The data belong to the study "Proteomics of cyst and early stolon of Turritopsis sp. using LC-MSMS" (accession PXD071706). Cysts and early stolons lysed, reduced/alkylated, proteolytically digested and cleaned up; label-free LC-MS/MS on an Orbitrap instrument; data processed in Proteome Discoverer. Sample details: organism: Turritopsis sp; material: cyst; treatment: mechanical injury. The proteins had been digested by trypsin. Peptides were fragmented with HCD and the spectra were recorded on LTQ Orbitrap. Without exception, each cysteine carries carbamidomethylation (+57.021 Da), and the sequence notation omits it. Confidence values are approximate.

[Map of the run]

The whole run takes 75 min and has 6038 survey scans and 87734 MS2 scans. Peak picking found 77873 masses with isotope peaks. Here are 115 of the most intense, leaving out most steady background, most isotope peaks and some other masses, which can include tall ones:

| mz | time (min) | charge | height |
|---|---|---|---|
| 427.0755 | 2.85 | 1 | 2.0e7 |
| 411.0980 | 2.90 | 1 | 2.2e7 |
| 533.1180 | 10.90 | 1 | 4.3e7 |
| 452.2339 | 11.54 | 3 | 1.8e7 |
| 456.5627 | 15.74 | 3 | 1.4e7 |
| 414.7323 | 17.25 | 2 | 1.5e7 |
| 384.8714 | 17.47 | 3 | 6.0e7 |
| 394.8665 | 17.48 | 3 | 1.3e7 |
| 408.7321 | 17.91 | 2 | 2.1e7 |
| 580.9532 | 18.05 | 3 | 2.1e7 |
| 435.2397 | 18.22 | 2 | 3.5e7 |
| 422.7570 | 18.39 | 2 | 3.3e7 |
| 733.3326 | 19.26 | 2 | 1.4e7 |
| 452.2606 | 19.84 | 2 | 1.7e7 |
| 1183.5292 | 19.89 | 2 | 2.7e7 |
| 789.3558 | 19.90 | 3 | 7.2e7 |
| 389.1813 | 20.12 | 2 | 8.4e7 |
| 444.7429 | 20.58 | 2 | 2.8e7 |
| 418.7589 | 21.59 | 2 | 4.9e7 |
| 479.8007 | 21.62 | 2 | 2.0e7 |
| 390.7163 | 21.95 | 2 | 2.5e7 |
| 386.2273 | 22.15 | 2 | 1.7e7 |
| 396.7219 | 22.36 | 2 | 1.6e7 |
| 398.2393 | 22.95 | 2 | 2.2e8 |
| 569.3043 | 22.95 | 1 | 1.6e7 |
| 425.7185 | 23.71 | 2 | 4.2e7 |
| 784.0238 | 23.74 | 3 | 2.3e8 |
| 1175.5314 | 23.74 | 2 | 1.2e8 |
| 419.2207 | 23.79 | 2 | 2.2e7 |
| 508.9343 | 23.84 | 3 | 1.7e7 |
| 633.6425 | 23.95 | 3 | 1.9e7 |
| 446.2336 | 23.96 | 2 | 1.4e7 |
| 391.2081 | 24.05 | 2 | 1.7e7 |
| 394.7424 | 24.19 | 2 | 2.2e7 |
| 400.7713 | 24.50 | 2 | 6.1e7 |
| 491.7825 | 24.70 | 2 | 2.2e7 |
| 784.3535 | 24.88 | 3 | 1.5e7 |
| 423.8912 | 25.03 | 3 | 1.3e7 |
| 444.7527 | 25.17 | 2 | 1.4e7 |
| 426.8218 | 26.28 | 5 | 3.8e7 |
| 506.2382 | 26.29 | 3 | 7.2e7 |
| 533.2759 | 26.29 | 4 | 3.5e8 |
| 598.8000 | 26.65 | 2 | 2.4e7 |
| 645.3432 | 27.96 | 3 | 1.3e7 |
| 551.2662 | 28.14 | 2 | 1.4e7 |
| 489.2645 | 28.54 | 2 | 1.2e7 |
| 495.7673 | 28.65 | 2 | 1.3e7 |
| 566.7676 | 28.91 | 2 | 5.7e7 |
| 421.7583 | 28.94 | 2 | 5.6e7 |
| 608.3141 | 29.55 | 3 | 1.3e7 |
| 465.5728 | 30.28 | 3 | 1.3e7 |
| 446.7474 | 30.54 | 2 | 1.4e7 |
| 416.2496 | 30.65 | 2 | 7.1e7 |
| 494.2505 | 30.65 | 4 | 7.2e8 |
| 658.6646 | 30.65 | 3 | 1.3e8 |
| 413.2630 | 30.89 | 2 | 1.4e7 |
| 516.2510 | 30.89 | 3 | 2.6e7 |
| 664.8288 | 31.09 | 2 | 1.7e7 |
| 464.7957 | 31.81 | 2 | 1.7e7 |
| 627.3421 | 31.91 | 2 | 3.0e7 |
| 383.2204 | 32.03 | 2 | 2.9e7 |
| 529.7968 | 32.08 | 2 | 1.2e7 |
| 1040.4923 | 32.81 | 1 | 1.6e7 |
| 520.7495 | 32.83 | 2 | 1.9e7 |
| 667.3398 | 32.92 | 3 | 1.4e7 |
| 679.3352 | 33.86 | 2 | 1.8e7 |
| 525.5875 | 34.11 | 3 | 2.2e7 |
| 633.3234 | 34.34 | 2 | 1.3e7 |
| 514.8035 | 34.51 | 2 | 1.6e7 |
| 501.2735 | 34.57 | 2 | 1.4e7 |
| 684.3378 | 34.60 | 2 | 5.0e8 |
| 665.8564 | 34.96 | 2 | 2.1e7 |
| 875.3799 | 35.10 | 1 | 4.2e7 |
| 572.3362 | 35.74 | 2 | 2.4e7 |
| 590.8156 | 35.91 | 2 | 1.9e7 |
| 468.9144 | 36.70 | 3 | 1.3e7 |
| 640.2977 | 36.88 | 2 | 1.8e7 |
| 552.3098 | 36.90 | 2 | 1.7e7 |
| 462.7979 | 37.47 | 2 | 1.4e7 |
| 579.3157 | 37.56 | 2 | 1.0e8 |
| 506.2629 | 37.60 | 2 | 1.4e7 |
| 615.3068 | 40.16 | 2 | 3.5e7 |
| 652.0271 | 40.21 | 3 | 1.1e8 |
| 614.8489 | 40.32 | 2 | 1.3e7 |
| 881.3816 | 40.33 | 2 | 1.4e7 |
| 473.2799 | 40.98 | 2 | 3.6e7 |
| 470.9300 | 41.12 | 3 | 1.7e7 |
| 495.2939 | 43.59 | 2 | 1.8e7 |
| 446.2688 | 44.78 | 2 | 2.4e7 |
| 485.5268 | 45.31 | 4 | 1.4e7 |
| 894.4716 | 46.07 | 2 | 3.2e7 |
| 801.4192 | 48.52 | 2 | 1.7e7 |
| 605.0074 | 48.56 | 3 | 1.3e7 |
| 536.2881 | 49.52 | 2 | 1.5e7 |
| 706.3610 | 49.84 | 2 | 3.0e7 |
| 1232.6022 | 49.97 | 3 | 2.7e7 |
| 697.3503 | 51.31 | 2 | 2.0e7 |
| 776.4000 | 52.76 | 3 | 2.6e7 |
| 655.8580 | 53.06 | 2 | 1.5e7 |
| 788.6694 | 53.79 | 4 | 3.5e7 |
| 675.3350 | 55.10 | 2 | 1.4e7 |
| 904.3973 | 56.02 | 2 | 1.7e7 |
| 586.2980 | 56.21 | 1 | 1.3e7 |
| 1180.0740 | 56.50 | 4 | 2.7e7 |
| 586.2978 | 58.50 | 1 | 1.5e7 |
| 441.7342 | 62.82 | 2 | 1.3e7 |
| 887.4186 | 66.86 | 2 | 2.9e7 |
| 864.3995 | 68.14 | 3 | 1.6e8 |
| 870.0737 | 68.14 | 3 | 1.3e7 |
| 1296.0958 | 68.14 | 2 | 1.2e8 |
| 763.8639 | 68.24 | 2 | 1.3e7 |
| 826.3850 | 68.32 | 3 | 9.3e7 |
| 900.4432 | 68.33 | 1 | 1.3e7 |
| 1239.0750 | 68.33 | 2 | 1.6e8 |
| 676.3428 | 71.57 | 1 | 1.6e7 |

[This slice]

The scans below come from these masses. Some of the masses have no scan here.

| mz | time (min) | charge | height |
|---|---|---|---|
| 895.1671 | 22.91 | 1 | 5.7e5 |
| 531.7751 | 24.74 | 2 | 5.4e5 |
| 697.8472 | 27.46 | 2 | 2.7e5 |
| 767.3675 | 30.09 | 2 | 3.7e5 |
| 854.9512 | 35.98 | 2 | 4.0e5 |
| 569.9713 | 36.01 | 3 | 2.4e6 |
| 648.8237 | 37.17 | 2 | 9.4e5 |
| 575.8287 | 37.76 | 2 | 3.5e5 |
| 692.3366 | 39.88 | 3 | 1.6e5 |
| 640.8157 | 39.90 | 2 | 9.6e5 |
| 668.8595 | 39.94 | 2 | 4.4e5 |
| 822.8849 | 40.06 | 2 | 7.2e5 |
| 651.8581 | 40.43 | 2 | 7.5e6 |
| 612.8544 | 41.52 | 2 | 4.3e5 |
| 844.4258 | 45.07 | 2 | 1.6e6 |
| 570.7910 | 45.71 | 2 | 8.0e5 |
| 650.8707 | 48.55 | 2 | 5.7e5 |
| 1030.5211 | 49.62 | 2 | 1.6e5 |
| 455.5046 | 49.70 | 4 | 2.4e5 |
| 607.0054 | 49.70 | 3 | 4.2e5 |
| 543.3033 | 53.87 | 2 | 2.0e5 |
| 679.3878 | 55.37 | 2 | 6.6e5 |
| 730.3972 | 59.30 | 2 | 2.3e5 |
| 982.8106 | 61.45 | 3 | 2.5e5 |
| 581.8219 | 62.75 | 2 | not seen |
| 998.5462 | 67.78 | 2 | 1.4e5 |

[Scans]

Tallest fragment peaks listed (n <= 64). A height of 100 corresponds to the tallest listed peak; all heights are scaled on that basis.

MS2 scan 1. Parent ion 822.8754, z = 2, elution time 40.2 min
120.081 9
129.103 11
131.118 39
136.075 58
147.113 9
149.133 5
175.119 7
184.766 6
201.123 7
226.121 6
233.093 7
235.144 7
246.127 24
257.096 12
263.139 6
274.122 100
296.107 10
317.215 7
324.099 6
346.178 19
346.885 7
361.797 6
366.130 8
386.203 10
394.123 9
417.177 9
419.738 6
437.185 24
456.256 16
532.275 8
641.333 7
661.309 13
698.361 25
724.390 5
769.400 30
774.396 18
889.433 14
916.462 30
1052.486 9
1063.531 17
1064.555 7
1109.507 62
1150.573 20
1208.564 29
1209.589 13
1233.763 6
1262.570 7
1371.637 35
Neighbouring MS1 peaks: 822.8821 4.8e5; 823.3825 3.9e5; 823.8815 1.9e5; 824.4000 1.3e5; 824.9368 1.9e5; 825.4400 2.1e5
Fragment annotation:
147.11 → y1 +K
386.20 → y3 +E(-h2o)Q
661.31 → y5 +M(ox)Q
774.40 → y6 +I
1052.49 → y8 +YD
1109.51 → y9 +G
1208.56 → y10 +V
1371.64 → y11 +Y
274.12 → b2 +LC
437.19 → b3 +Y
129.10 → y1-H2O
246.13 → a2
235.14 → int. YV-CO
263.14 → int. YV
136.08 → imm(Y)
Proposed peptides:
1. LCYVGYDIM(ox)QE(-h2o)QK	high

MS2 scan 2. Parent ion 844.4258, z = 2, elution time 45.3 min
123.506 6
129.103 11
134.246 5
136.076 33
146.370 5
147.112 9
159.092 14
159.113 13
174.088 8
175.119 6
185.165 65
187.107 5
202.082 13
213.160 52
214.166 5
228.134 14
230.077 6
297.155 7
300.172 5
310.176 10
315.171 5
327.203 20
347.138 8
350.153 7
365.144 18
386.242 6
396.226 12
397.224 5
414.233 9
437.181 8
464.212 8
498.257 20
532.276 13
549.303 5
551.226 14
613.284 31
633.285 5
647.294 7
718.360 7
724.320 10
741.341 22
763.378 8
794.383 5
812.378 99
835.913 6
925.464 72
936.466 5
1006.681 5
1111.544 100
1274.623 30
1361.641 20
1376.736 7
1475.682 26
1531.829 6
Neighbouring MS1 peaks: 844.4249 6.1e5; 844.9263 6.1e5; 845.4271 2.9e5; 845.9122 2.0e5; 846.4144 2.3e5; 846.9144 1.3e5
Fragment annotation:
147.11 → y1 +K
310.18 → y2 +Y
498.26 → y4 +ST
613.28 → y5 +D
741.34 → y6 +Q
812.38 → y7 +A
925.46 → y8 +I
1111.54 → y9 +W
1361.64 → y11 +SY
1475.68 → y12 +N
213.16 → b2 +VL
327.20 → b3 +N
414.23 → b4 +S
763.38 → b6 +YW
129.10 → y1-H2O
724.32 → y6-NH3
396.23 → b4-H2O
185.17 → a2
386.24 → a4
835.91 → precursor-NH3++
174.09 → int. NS-CO
202.08 → int. NS
228.13 → int. LN
300.17 → int. WI
347.14 → int. NSY-H2O
365.14 → int. NSY
437.18 → int. SYW
551.23 → int. NSYW
136.08 → imm(Y)
159.09 → imm(W)
Proposed peptides:
1. VLNSYWIAQDSTYK	very high

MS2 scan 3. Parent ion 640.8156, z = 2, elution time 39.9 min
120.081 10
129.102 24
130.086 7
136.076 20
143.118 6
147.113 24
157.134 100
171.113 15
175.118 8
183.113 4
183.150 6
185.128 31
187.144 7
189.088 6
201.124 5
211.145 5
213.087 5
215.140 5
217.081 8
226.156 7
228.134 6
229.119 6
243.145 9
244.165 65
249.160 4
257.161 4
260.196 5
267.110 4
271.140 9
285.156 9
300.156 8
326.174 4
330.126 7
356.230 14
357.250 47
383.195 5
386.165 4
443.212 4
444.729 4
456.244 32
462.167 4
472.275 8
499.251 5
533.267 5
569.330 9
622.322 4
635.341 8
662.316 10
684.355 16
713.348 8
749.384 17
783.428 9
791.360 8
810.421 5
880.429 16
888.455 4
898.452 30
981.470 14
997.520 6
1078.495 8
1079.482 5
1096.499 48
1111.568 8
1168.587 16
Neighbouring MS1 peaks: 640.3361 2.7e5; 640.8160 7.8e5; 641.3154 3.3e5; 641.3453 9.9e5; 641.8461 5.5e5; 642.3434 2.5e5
Fragment annotation:
147.11 → y1 +K
260.20 → y2 +I
357.25 → y3 +P
472.28 → y4 +D
635.34 → y5 +Y
749.38 → y6 +N
880.43 → y7 +M
981.47 → y8 +T
1096.50 → y9 +D
185.13 → b2 +AI
300.16 → b3 +D
129.10 → y1-H2O
130.09 → y1-NH3
1078.50 → y9-H2O
383.20 → b4-H2O
157.13 → a2
183.15 → int. PI-CO
189.09 → int. DT-CO
201.12 → int. ID-CO
211.15 → int. PI
213.09 → int. DP
217.08 → int. DT
229.12 → int. ID
326.17 → int. DPI
462.17 → int. DTMN
136.08 → imm(Y)
Proposed peptides:
1. AIDTMNYDPIK	very high

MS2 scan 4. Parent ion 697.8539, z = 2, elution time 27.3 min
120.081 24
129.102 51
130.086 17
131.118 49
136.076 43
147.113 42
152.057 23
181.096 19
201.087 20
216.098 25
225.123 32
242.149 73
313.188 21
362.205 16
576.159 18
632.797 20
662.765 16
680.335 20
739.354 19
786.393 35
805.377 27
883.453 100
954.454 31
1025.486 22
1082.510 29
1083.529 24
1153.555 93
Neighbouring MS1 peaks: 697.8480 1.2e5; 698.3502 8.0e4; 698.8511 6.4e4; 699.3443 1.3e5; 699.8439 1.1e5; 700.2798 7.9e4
Fragment annotation:
147.11 → y1 +K
739.35 → y7
954.45 → y9 +SQ
1025.49 → y10 +A
1082.51 → y11 +G
1153.56 → y12 +A
242.15 → b2 +LQ
313.19 → b3 +A
129.10 → y1-H2O
130.09 → y1-NH3
632.80 → y13-NH3++
225.12 → b2-NH3
216.10 → int. SQ
120.08 → imm(F)
Proposed peptides:
1. LQAGASQFESSAAK	high

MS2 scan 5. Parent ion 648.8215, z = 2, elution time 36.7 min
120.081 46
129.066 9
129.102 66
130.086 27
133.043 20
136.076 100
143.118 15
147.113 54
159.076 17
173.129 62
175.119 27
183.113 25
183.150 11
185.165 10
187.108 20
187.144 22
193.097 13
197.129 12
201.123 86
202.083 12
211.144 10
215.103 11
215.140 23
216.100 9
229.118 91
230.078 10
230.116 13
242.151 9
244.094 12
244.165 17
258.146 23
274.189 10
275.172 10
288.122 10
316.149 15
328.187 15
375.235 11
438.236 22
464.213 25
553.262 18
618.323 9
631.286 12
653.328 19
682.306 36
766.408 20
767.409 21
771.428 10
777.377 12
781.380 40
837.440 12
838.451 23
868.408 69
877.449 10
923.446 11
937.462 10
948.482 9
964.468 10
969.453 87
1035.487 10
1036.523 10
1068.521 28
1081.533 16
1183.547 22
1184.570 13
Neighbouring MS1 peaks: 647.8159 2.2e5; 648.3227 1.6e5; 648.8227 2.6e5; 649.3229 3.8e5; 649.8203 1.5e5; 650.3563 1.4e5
Fragment annotation:
147.11 → y1 +K
275.17 → y2 +Q
438.24 → y3 +Y
553.26 → y4 +D
682.31 → y5 +E
781.38 → y6 +V
868.41 → y7 +S
969.45 → y8 +T
1068.52 → y9 +V
1183.55 → y10 +D
229.12 → b2 +LD
328.19 → b3 +V
129.10 → y1-H2O
130.09 → y1-NH3
258.15 → y2-NH3
201.12 → a2
187.11 → int. SV
215.10 → int. DV
316.15 → int. DVT
136.08 → imm(Y)
Proposed peptides:
1. LDVTSVEDYQK	very high

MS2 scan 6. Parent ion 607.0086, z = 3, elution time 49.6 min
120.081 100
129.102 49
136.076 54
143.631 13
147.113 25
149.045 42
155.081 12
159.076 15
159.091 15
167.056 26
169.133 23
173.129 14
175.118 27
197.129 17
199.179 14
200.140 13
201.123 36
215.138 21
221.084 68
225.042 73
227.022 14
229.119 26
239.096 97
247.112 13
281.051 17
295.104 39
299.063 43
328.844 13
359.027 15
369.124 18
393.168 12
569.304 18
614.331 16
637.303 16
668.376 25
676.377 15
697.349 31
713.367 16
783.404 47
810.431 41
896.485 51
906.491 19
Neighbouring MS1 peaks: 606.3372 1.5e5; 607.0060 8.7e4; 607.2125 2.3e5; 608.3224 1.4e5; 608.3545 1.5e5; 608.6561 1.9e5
Fragment annotation:
147.11 → y1 +K
569.30 → y5
668.38 → y6 +V
783.40 → y7 +D
896.49 → y8 +L
229.12 → b2 +DL
697.35 → b6
810.43 → b7 +I
129.10 → y1-H2O
906.49 → b8-NH3
201.12 → a2
Proposed peptides:
1. DLKPENILLDVDGHIK	very high

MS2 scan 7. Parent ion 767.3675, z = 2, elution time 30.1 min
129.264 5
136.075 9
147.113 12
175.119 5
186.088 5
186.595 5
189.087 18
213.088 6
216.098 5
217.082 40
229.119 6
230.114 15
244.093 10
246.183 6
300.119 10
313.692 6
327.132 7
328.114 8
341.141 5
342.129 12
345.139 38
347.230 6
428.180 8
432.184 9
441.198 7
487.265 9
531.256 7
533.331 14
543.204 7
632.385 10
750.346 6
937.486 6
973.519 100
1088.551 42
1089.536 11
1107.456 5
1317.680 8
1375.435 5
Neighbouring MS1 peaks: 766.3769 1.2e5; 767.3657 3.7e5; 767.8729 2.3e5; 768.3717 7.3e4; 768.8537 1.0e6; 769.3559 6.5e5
Fragment annotation:
147.11 → y1 +K
246.18 → y2 +V
347.23 → y3 +T
533.33 → y5 +SV
973.52 → y9
487.27 → y9++
1088.55 → y10 +D
217.08 → b2 +SE
300.12 → b3-H2O
428.18 → b4-H2O
543.20 → b5-H2O
189.09 → a2
213.09 → int. DP
216.10 → int. QD-CO
230.11 → int. TQ
244.09 → int. QD
327.13 → int. TQD-H2O
342.13 → int. DPE
345.14 → int. TQD
441.20 → int. PEDV
Proposed peptides:
1. SETQDPEDVSVTVK	very high

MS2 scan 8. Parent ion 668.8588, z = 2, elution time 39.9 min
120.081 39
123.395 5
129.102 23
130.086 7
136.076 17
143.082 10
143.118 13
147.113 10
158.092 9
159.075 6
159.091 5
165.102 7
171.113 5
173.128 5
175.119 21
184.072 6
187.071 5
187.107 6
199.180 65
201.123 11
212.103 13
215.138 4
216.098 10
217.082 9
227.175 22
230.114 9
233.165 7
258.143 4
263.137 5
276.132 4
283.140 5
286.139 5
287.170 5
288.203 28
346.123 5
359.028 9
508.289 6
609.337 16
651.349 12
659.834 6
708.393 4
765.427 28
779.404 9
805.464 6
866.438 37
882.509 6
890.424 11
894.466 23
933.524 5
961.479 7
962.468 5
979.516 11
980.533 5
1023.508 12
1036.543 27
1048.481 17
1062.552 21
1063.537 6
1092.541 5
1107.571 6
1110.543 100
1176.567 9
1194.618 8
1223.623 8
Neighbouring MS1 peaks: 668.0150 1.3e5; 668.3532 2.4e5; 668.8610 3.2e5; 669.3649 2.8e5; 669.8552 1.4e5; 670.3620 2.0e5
Fragment annotation:
175.12 → y1 +R
651.35 → y5
779.40 → y6 +Q
866.44 → y7 +S
979.52 → y8 +L
1036.54 → y9 +G
1107.57 → y10 +A
1194.62 → y11 +S
143.08 → b2 +AA
230.11 → b3 +S
158.09 → y1-NH3
212.10 → b3-H2O
283.14 → b4-H2O
659.83 → precursor-H2O++
216.10 → int. SAG
258.14 → int. GLS
120.08 → imm(F)
Proposed peptides:
1. AASAGLSQSLFER	high

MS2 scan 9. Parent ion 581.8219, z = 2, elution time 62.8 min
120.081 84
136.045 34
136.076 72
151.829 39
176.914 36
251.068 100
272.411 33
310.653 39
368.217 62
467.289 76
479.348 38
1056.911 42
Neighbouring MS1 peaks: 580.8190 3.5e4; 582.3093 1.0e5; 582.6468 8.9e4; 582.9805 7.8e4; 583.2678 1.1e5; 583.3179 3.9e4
Fragment annotation: none
Proposed peptides: not identified

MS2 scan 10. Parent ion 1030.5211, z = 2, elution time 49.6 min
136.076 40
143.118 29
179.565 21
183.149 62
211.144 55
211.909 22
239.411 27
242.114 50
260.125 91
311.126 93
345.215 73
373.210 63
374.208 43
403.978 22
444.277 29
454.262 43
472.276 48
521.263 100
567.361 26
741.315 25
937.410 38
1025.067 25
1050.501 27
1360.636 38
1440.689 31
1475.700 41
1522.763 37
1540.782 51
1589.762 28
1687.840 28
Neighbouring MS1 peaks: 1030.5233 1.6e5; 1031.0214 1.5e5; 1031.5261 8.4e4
Fragment annotation:
311.13 → y2 +YE
521.26 → y4 +PI
1360.64 → y13
1687.84 → y16 +VLD
260.13 → b3 +TTG
373.21 → b4 +I
472.28 → b5 +V
1440.69 → b15
242.11 → b3-H2O
454.26 → b5-H2O
567.36 → b6-H2O
345.22 → a4
183.15 → int. PI-CO
211.14 → int. PI
374.21 → int. PIY
136.08 → imm(Y)
Proposed peptides:
1. TTGIVLDSGDGVSHTVPIYE	high

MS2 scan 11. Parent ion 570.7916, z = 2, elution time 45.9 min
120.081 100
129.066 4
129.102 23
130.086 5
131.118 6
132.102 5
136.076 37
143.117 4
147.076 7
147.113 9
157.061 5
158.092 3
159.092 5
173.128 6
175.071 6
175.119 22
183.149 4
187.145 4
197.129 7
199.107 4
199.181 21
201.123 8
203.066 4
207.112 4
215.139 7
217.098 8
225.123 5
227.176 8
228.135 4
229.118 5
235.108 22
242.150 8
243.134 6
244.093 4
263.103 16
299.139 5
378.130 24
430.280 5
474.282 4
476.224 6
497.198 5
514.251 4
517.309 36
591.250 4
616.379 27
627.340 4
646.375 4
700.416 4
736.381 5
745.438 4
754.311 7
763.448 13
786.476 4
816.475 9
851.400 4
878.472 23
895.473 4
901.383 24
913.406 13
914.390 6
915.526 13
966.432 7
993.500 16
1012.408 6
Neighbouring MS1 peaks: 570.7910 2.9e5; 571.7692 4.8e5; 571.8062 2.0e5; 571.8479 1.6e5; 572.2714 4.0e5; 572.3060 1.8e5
Fragment annotation:
175.12 → y1 +R
430.28 → y4 +AAI
517.31 → y5 +S
616.38 → y6 +V
763.45 → y7 +F
878.47 → y8 +D
993.50 → y9 +D
263.10 → b2 +FD
378.13 → b3 +D
158.09 → y1-NH3
745.44 → y7-H2O
235.11 → a2
120.08 → imm(F)
Proposed peptides:
1. FDDFVSAAIR	very high

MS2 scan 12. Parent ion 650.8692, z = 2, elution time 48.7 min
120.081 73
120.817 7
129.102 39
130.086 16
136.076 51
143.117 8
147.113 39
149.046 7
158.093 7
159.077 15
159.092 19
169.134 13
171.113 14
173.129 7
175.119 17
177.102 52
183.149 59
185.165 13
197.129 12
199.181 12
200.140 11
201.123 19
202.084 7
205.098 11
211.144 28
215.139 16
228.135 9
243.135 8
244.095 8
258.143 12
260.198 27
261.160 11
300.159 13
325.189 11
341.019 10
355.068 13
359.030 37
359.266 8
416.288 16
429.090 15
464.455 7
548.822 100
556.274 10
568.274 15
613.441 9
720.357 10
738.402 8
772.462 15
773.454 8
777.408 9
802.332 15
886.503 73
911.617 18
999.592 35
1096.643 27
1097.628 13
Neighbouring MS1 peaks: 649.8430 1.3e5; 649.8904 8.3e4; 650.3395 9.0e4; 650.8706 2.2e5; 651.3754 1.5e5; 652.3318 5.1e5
Fragment annotation:
147.11 → y1 +K
260.20 → y2 +L
359.27 → y3 +V
416.29 → y4 +G
772.46 → y7 +NEI
886.50 → y8 +N
999.59 → y9 +L
1096.64 → y10 +P
548.82 → y10++
205.10 → b2 +GF
129.10 → y1-H2O
130.09 → y1-NH3
177.10 → a2
143.12 → int. IG-CO
171.11 → int. IG
183.15 → int. PL-CO
200.14 → int. LN-CO
211.14 → int. PL
215.14 → int. EI-CO
228.14 → int. LN
243.14 → int. EI
244.10 → int. NE
300.16 → int. EIG
325.19 → int. PLN
568.27 → int. PLNNE
120.08 → imm(F)
Proposed peptides:
1. GFPLNNEIGVLK	very high

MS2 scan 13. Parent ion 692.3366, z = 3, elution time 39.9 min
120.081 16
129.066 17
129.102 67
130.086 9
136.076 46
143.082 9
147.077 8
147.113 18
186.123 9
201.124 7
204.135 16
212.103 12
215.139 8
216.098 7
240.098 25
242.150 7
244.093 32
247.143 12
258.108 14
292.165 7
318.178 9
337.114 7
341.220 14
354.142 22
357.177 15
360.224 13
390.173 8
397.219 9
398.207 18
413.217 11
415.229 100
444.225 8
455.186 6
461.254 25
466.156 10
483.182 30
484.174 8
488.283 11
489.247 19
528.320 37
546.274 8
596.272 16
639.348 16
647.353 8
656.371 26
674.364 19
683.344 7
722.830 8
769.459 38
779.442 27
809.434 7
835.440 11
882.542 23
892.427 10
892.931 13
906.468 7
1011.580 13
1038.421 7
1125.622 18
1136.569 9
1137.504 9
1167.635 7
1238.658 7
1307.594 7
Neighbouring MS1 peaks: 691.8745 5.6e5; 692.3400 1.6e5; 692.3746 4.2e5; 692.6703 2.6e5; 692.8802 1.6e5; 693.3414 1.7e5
Fragment annotation:
147.11 → y1 +K
1038.42 → y8
1307.59 → y11 +GIV
722.83 → y12++ +H
892.43 → y15++ +PIE
292.17 → b2 +KY
413.22 → b7++
129.10 → y1-H2O
130.09 → y1-NH3
390.17 → y3-NH3
136.08 → imm(Y)
892.93 → y15++ iso1
Proposed peptides:
1. KYPIEHGIVTNWDDMEK	high

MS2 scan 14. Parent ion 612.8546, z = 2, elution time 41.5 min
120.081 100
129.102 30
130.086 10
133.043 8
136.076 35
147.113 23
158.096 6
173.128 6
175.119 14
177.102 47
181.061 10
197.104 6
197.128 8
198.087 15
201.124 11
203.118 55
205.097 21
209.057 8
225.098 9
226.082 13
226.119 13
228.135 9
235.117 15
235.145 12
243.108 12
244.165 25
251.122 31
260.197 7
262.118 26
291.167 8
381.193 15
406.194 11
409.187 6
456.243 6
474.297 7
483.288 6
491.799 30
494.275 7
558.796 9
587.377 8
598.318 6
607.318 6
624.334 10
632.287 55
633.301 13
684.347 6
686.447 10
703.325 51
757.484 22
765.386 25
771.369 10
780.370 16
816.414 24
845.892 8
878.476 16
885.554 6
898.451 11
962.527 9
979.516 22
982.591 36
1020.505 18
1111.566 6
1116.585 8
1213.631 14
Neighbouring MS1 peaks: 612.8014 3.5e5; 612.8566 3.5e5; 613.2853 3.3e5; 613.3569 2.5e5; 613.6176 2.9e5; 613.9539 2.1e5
Fragment annotation:
147.11 → y1 +K
260.20 → y2 +L
474.30 → y4 +DV
587.38 → y5 +I
686.45 → y6 +V
757.48 → y7 +A
885.55 → y8 +Q
982.59 → y9 +P
491.80 → y9++
243.11 → b2 +QN
129.10 → y1-H2O
130.09 → y1-NH3
483.29 → y9-NH3++
225.10 → b2-H2O
226.08 → b2-NH3
Proposed peptides:
1. QNPQAVIDVLK	very high

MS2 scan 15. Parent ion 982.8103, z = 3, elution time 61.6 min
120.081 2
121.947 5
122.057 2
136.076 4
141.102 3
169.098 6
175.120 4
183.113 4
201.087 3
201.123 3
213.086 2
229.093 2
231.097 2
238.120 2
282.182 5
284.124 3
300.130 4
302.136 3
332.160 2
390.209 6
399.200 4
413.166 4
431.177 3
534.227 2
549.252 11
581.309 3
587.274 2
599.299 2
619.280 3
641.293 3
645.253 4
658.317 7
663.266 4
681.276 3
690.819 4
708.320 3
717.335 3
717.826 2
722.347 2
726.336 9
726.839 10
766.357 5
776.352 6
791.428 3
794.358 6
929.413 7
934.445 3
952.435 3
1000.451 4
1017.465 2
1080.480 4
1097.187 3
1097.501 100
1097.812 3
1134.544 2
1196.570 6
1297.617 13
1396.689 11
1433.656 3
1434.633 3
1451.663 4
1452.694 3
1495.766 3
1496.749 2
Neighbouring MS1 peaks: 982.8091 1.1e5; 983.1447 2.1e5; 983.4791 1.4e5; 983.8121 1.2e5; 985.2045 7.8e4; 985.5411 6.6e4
Fragment annotation:
175.12 → y1 +R
390.21 → y3 +SQ
619.28 → y5 +ND
766.36 → y6 +F
929.41 → y7 +Y
1000.45 → y8 +A
1097.50 → y9 +P
549.25 → y9++
1196.57 → y10 +V
1297.62 → y11 +T
1396.69 → y12 +V
1495.77 → y13 +V
231.10 → b2 +ET
302.14 → b3 +A
431.18 → b4 +E
681.28 → b6 +SY
794.36 → b7 +L
1080.48 → y9-NH3
213.09 → b2-H2O
284.12 → b3-H2O
413.17 → b4-H2O
663.27 → b6-H2O
776.35 → b7-H2O
141.10 → int. PA-CO
169.10 → int. PA
183.11 → int. TV-H2O
201.09 → int. AE
201.12 → int. TV
332.16 → int. PAY
120.08 → imm(F)
136.08 → imm(Y)
Proposed peptides:
1. ETAESYLGSTVKNAVVTVPAYFNDSQR	high

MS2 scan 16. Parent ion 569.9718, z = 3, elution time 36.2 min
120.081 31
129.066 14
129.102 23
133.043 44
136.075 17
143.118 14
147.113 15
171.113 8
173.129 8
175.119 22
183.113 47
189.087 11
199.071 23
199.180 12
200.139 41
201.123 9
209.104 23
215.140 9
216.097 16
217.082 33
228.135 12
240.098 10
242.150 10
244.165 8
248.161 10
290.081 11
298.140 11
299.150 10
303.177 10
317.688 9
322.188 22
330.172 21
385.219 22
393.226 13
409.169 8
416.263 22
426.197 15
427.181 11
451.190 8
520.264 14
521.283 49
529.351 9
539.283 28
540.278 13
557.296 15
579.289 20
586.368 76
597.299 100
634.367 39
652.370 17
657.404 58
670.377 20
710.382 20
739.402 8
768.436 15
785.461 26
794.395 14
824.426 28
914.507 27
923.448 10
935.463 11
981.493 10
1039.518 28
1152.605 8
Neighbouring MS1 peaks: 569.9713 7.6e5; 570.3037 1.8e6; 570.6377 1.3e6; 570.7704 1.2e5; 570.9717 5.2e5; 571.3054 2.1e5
Fragment annotation:
175.12 → y1 +R
303.18 → y2 +Q
416.26 → y3 +L
529.35 → y4 +L
586.37 → y5 +G
657.40 → y6 +A
785.46 → y7 +Q
914.51 → y8 +E
209.10 → b2 +AH
322.19 → b3 +I
393.23 → b4 +A
521.28 → b5 +Q
634.37 → b6 +L
317.69 → b6++
794.40 → b7 +C
923.45 → b8 +E
768.44 → y7-NH3
242.15 → int. AGL
133.04 → imm(C(cam))
Proposed peptides:
1. AHIAQLCEQAGLLQR	very high

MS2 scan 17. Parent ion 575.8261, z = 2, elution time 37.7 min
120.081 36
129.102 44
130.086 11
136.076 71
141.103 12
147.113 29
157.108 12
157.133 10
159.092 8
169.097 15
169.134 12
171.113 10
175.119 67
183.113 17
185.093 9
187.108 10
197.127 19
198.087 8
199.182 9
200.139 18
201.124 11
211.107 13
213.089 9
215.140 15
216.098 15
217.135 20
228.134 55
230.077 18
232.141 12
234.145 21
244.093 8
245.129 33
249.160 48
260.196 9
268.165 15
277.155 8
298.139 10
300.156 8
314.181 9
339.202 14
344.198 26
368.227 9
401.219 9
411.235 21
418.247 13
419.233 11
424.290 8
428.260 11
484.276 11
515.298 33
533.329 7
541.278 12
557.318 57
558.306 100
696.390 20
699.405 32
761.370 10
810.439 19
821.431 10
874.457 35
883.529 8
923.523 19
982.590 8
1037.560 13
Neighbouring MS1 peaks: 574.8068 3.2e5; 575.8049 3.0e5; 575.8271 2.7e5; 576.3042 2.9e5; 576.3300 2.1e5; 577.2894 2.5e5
Fragment annotation:
147.11 → y1 +K
234.15 → y2 +S
533.33 → y5 +TVV
696.39 → y6 +Y
810.44 → y7 +N
923.52 → y8 +L
1037.56 → y9 +N
228.13 → b2 +LN
129.10 → y1-H2O
130.09 → y1-NH3
211.11 → b2-NH3
200.14 → a2
136.08 → imm(Y)
Proposed peptides:
1. LNLNYTVVSK	very high
Likely co-fragmented peptide: APVAIPAGVEVK/2 at m/z 575.85, with b2 169.10, b3 268.17, b4 339.20, y7 699.41, y9 883.53, y10 982.59

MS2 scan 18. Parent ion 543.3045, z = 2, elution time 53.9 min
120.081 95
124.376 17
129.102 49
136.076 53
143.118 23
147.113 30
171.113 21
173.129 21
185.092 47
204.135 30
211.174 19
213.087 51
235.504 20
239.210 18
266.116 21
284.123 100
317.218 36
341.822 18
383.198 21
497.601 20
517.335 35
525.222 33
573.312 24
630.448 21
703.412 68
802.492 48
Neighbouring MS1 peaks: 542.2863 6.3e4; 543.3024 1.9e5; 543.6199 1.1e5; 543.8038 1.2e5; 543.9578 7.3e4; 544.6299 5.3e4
Fragment annotation:
147.11 → y1 +K
204.14 → y2 +G
317.22 → y3 +L
517.34 → y5 +SI
703.41 → y6 +W
802.49 → y7 +V
213.09 → b2 +DP
284.12 → b3 +A
383.20 → b4 +V
129.10 → y1-H2O
266.12 → b3-H2O
185.09 → a2
143.12 → int. AV-CO
171.11 → int. AV
Proposed peptides:
1. DPAVWSILGK	very high

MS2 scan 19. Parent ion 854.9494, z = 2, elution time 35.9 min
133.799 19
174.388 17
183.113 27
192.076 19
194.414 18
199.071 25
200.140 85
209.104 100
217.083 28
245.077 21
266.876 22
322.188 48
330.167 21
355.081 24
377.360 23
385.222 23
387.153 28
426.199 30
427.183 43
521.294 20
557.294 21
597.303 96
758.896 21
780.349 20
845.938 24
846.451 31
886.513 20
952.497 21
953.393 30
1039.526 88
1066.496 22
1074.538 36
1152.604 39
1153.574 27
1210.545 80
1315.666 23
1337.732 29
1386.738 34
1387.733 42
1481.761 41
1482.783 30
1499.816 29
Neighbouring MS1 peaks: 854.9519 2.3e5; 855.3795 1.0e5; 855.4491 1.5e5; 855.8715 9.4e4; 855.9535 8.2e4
Fragment annotation:
1074.54 → y9
1315.67 → y11 +QL
1386.74 → y12 +A
1499.82 → y13 +I
209.10 → b2 +AH
322.19 → b3 +I
1481.76 → y13-H2O
1482.78 → y13-NH3
1387.73 → b13-H2O
758.90 → b14-NH3++
845.94 → precursor-NH3++
Proposed peptides:
1. AHIAQLCEQAGLLQR picked at isotope +1	moderate

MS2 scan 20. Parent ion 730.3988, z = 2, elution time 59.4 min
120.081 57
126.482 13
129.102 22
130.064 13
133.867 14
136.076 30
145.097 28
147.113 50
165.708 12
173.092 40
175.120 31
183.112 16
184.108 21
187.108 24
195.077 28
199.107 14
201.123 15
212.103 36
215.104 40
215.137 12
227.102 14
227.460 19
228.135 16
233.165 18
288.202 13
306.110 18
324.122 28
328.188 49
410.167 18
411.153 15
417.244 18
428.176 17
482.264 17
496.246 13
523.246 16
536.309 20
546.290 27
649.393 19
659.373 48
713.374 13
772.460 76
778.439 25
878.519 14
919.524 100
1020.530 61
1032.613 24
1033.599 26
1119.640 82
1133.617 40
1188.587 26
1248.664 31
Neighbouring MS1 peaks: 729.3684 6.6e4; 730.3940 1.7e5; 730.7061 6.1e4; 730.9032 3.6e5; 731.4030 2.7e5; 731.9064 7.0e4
Fragment annotation:
175.12 → y1 +R
288.20 → y2 +L
417.24 → y3 +E
546.29 → y4 +E
659.37 → y5 +L
772.46 → y6 +L
919.52 → y7 +F
1032.61 → y8 +L
1119.64 → y9 +S
1248.66 → y10 +E
212.10 → b2 +NP
428.18 → b4 +ES
195.08 → b2-NH3
324.12 → b3-NH3
410.17 → b4-H2O
411.15 → b4-NH3
523.25 → b5-H2O
184.11 → a2
183.11 → int. SL-H2O
199.11 → int. PE-CO
201.12 → int. SL
227.10 → int. PE
120.08 → imm(F)
Proposed peptides:
1. NPESLFLLEELR	moderate
2. NPESLFLLEEIR	very low
Mass alone cannot separate the I and L versions.
Likely co-fragmented peptide: VDLLNQEIEFLK/2 at m/z 730.91, with y1 147.11, b2 215.10, b3 328.19, y4 536.31, y5 649.39, y6 778.44, y8 1020.53, y9 1133.62

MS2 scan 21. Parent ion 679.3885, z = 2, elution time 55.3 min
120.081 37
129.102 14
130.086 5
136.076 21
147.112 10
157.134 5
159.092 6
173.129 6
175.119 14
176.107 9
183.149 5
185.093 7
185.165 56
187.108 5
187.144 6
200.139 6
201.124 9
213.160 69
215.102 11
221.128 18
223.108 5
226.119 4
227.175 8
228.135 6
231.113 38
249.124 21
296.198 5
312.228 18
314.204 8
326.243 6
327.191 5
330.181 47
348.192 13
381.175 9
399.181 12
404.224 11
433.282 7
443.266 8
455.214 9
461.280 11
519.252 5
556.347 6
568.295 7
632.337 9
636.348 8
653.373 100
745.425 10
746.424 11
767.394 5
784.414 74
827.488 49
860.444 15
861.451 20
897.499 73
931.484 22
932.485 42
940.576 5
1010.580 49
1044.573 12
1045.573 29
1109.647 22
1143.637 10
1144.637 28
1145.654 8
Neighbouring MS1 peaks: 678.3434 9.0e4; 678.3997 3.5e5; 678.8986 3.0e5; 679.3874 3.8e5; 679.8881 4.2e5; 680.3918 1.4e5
Fragment annotation:
175.12 → y1 +R
653.37 → y6
327.19 → y6++
784.41 → y7 +M
897.50 → y8 +L
1010.58 → y9 +L
1109.65 → y10 +V
249.12 → b2 +FT
348.19 → b3 +V
461.28 → b4 +L
636.35 → y6-NH3
767.39 → y7-NH3
231.11 → b2-H2O
330.18 → b3-H2O
443.27 → b4-H2O
556.35 → b5-H2O
221.13 → a2
433.28 → a4
173.13 → int. TV-CO
185.17 → int. VL-CO
201.12 → int. TV
213.16 → int. VL
227.18 → int. LL
326.24 → int. VLL
120.08 → imm(F)
Proposed peptides:
1. FTVLLMPNGPLR	very high

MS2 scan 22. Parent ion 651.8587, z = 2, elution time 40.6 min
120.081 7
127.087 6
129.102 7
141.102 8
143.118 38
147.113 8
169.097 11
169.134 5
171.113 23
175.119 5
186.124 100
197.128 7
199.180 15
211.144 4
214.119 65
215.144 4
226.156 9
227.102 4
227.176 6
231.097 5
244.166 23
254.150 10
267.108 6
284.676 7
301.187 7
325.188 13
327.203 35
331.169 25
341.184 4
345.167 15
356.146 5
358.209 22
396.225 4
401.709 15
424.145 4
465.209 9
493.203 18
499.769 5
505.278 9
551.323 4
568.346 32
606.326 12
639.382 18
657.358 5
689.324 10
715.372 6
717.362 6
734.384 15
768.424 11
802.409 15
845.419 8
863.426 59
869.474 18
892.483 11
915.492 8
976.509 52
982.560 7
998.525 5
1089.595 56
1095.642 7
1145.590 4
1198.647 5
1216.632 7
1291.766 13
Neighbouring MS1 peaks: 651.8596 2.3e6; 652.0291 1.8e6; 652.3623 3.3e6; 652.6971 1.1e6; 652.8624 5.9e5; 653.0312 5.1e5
Fragment annotation: none
Proposed peptides: no peptide assigned

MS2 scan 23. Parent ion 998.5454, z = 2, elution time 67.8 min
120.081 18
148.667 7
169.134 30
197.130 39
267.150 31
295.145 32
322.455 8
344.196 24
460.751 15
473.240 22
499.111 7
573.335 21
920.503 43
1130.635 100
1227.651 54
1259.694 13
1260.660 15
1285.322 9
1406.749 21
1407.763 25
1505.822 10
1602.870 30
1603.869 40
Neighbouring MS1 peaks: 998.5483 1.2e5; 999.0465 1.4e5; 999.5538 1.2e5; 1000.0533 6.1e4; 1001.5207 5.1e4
Fragment annotation:
920.50 → y7
1130.64 → y9 +PL
1406.75 → y11 +FE
1505.82 → y12 +V
1602.87 → y13 +P
295.15 → b2 +FF
267.15 → a2
169.13 → int. VP-CO
197.13 → int. VP
344.20 → int. FVP
473.24 → int. PVFE
120.08 → imm(F)
1407.76 → y11 iso1
1603.87 → y13 iso1
Proposed peptides:
1. FFVPVFEPLPPQYFIR	high

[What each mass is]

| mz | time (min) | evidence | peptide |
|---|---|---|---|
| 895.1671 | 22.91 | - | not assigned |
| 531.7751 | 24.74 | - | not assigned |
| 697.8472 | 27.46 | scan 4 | LQAGASQFESSAAK |
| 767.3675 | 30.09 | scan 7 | SETQDPEDVSVTVK |
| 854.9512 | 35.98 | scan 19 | AHIAQLCEQAGLLQR picked at isotope +1 (uncertain) |
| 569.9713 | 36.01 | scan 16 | AHIAQLCEQAGLLQR |
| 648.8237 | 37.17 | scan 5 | LDVTSVEDYQK |
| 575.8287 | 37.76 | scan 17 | LNLNYTVVSK |
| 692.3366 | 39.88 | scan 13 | KYPIEHGIVTNWDDMEK |
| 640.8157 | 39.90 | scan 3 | AIDTMNYDPIK |
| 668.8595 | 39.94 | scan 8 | AASAGLSQSLFER |
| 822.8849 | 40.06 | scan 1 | LCYVGYDIM(ox)QE(-h2o)QK |
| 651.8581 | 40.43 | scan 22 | not assigned |
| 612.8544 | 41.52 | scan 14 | QNPQAVIDVLK |
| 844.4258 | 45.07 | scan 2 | VLNSYWIAQDSTYK |
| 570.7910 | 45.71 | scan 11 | FDDFVSAAIR |
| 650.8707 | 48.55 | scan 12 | GFPLNNEIGVLK |
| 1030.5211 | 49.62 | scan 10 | TTGIVLDSGDGVSHTVPIYE |
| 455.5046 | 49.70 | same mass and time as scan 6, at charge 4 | DLKPENILLDVDGHIK |
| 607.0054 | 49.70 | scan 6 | DLKPENILLDVDGHIK |
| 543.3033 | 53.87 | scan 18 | DPAVWSILGK |
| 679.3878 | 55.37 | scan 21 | FTVLLMPNGPLR |
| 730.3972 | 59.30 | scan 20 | NPESLFLLEELR (I or L uncertain) |
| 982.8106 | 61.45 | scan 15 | ETAESYLGSTVKNAVVTVPAYFNDSQR |
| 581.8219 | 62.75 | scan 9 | not assigned |
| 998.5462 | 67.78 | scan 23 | FFVPVFEPLPPQYFIR |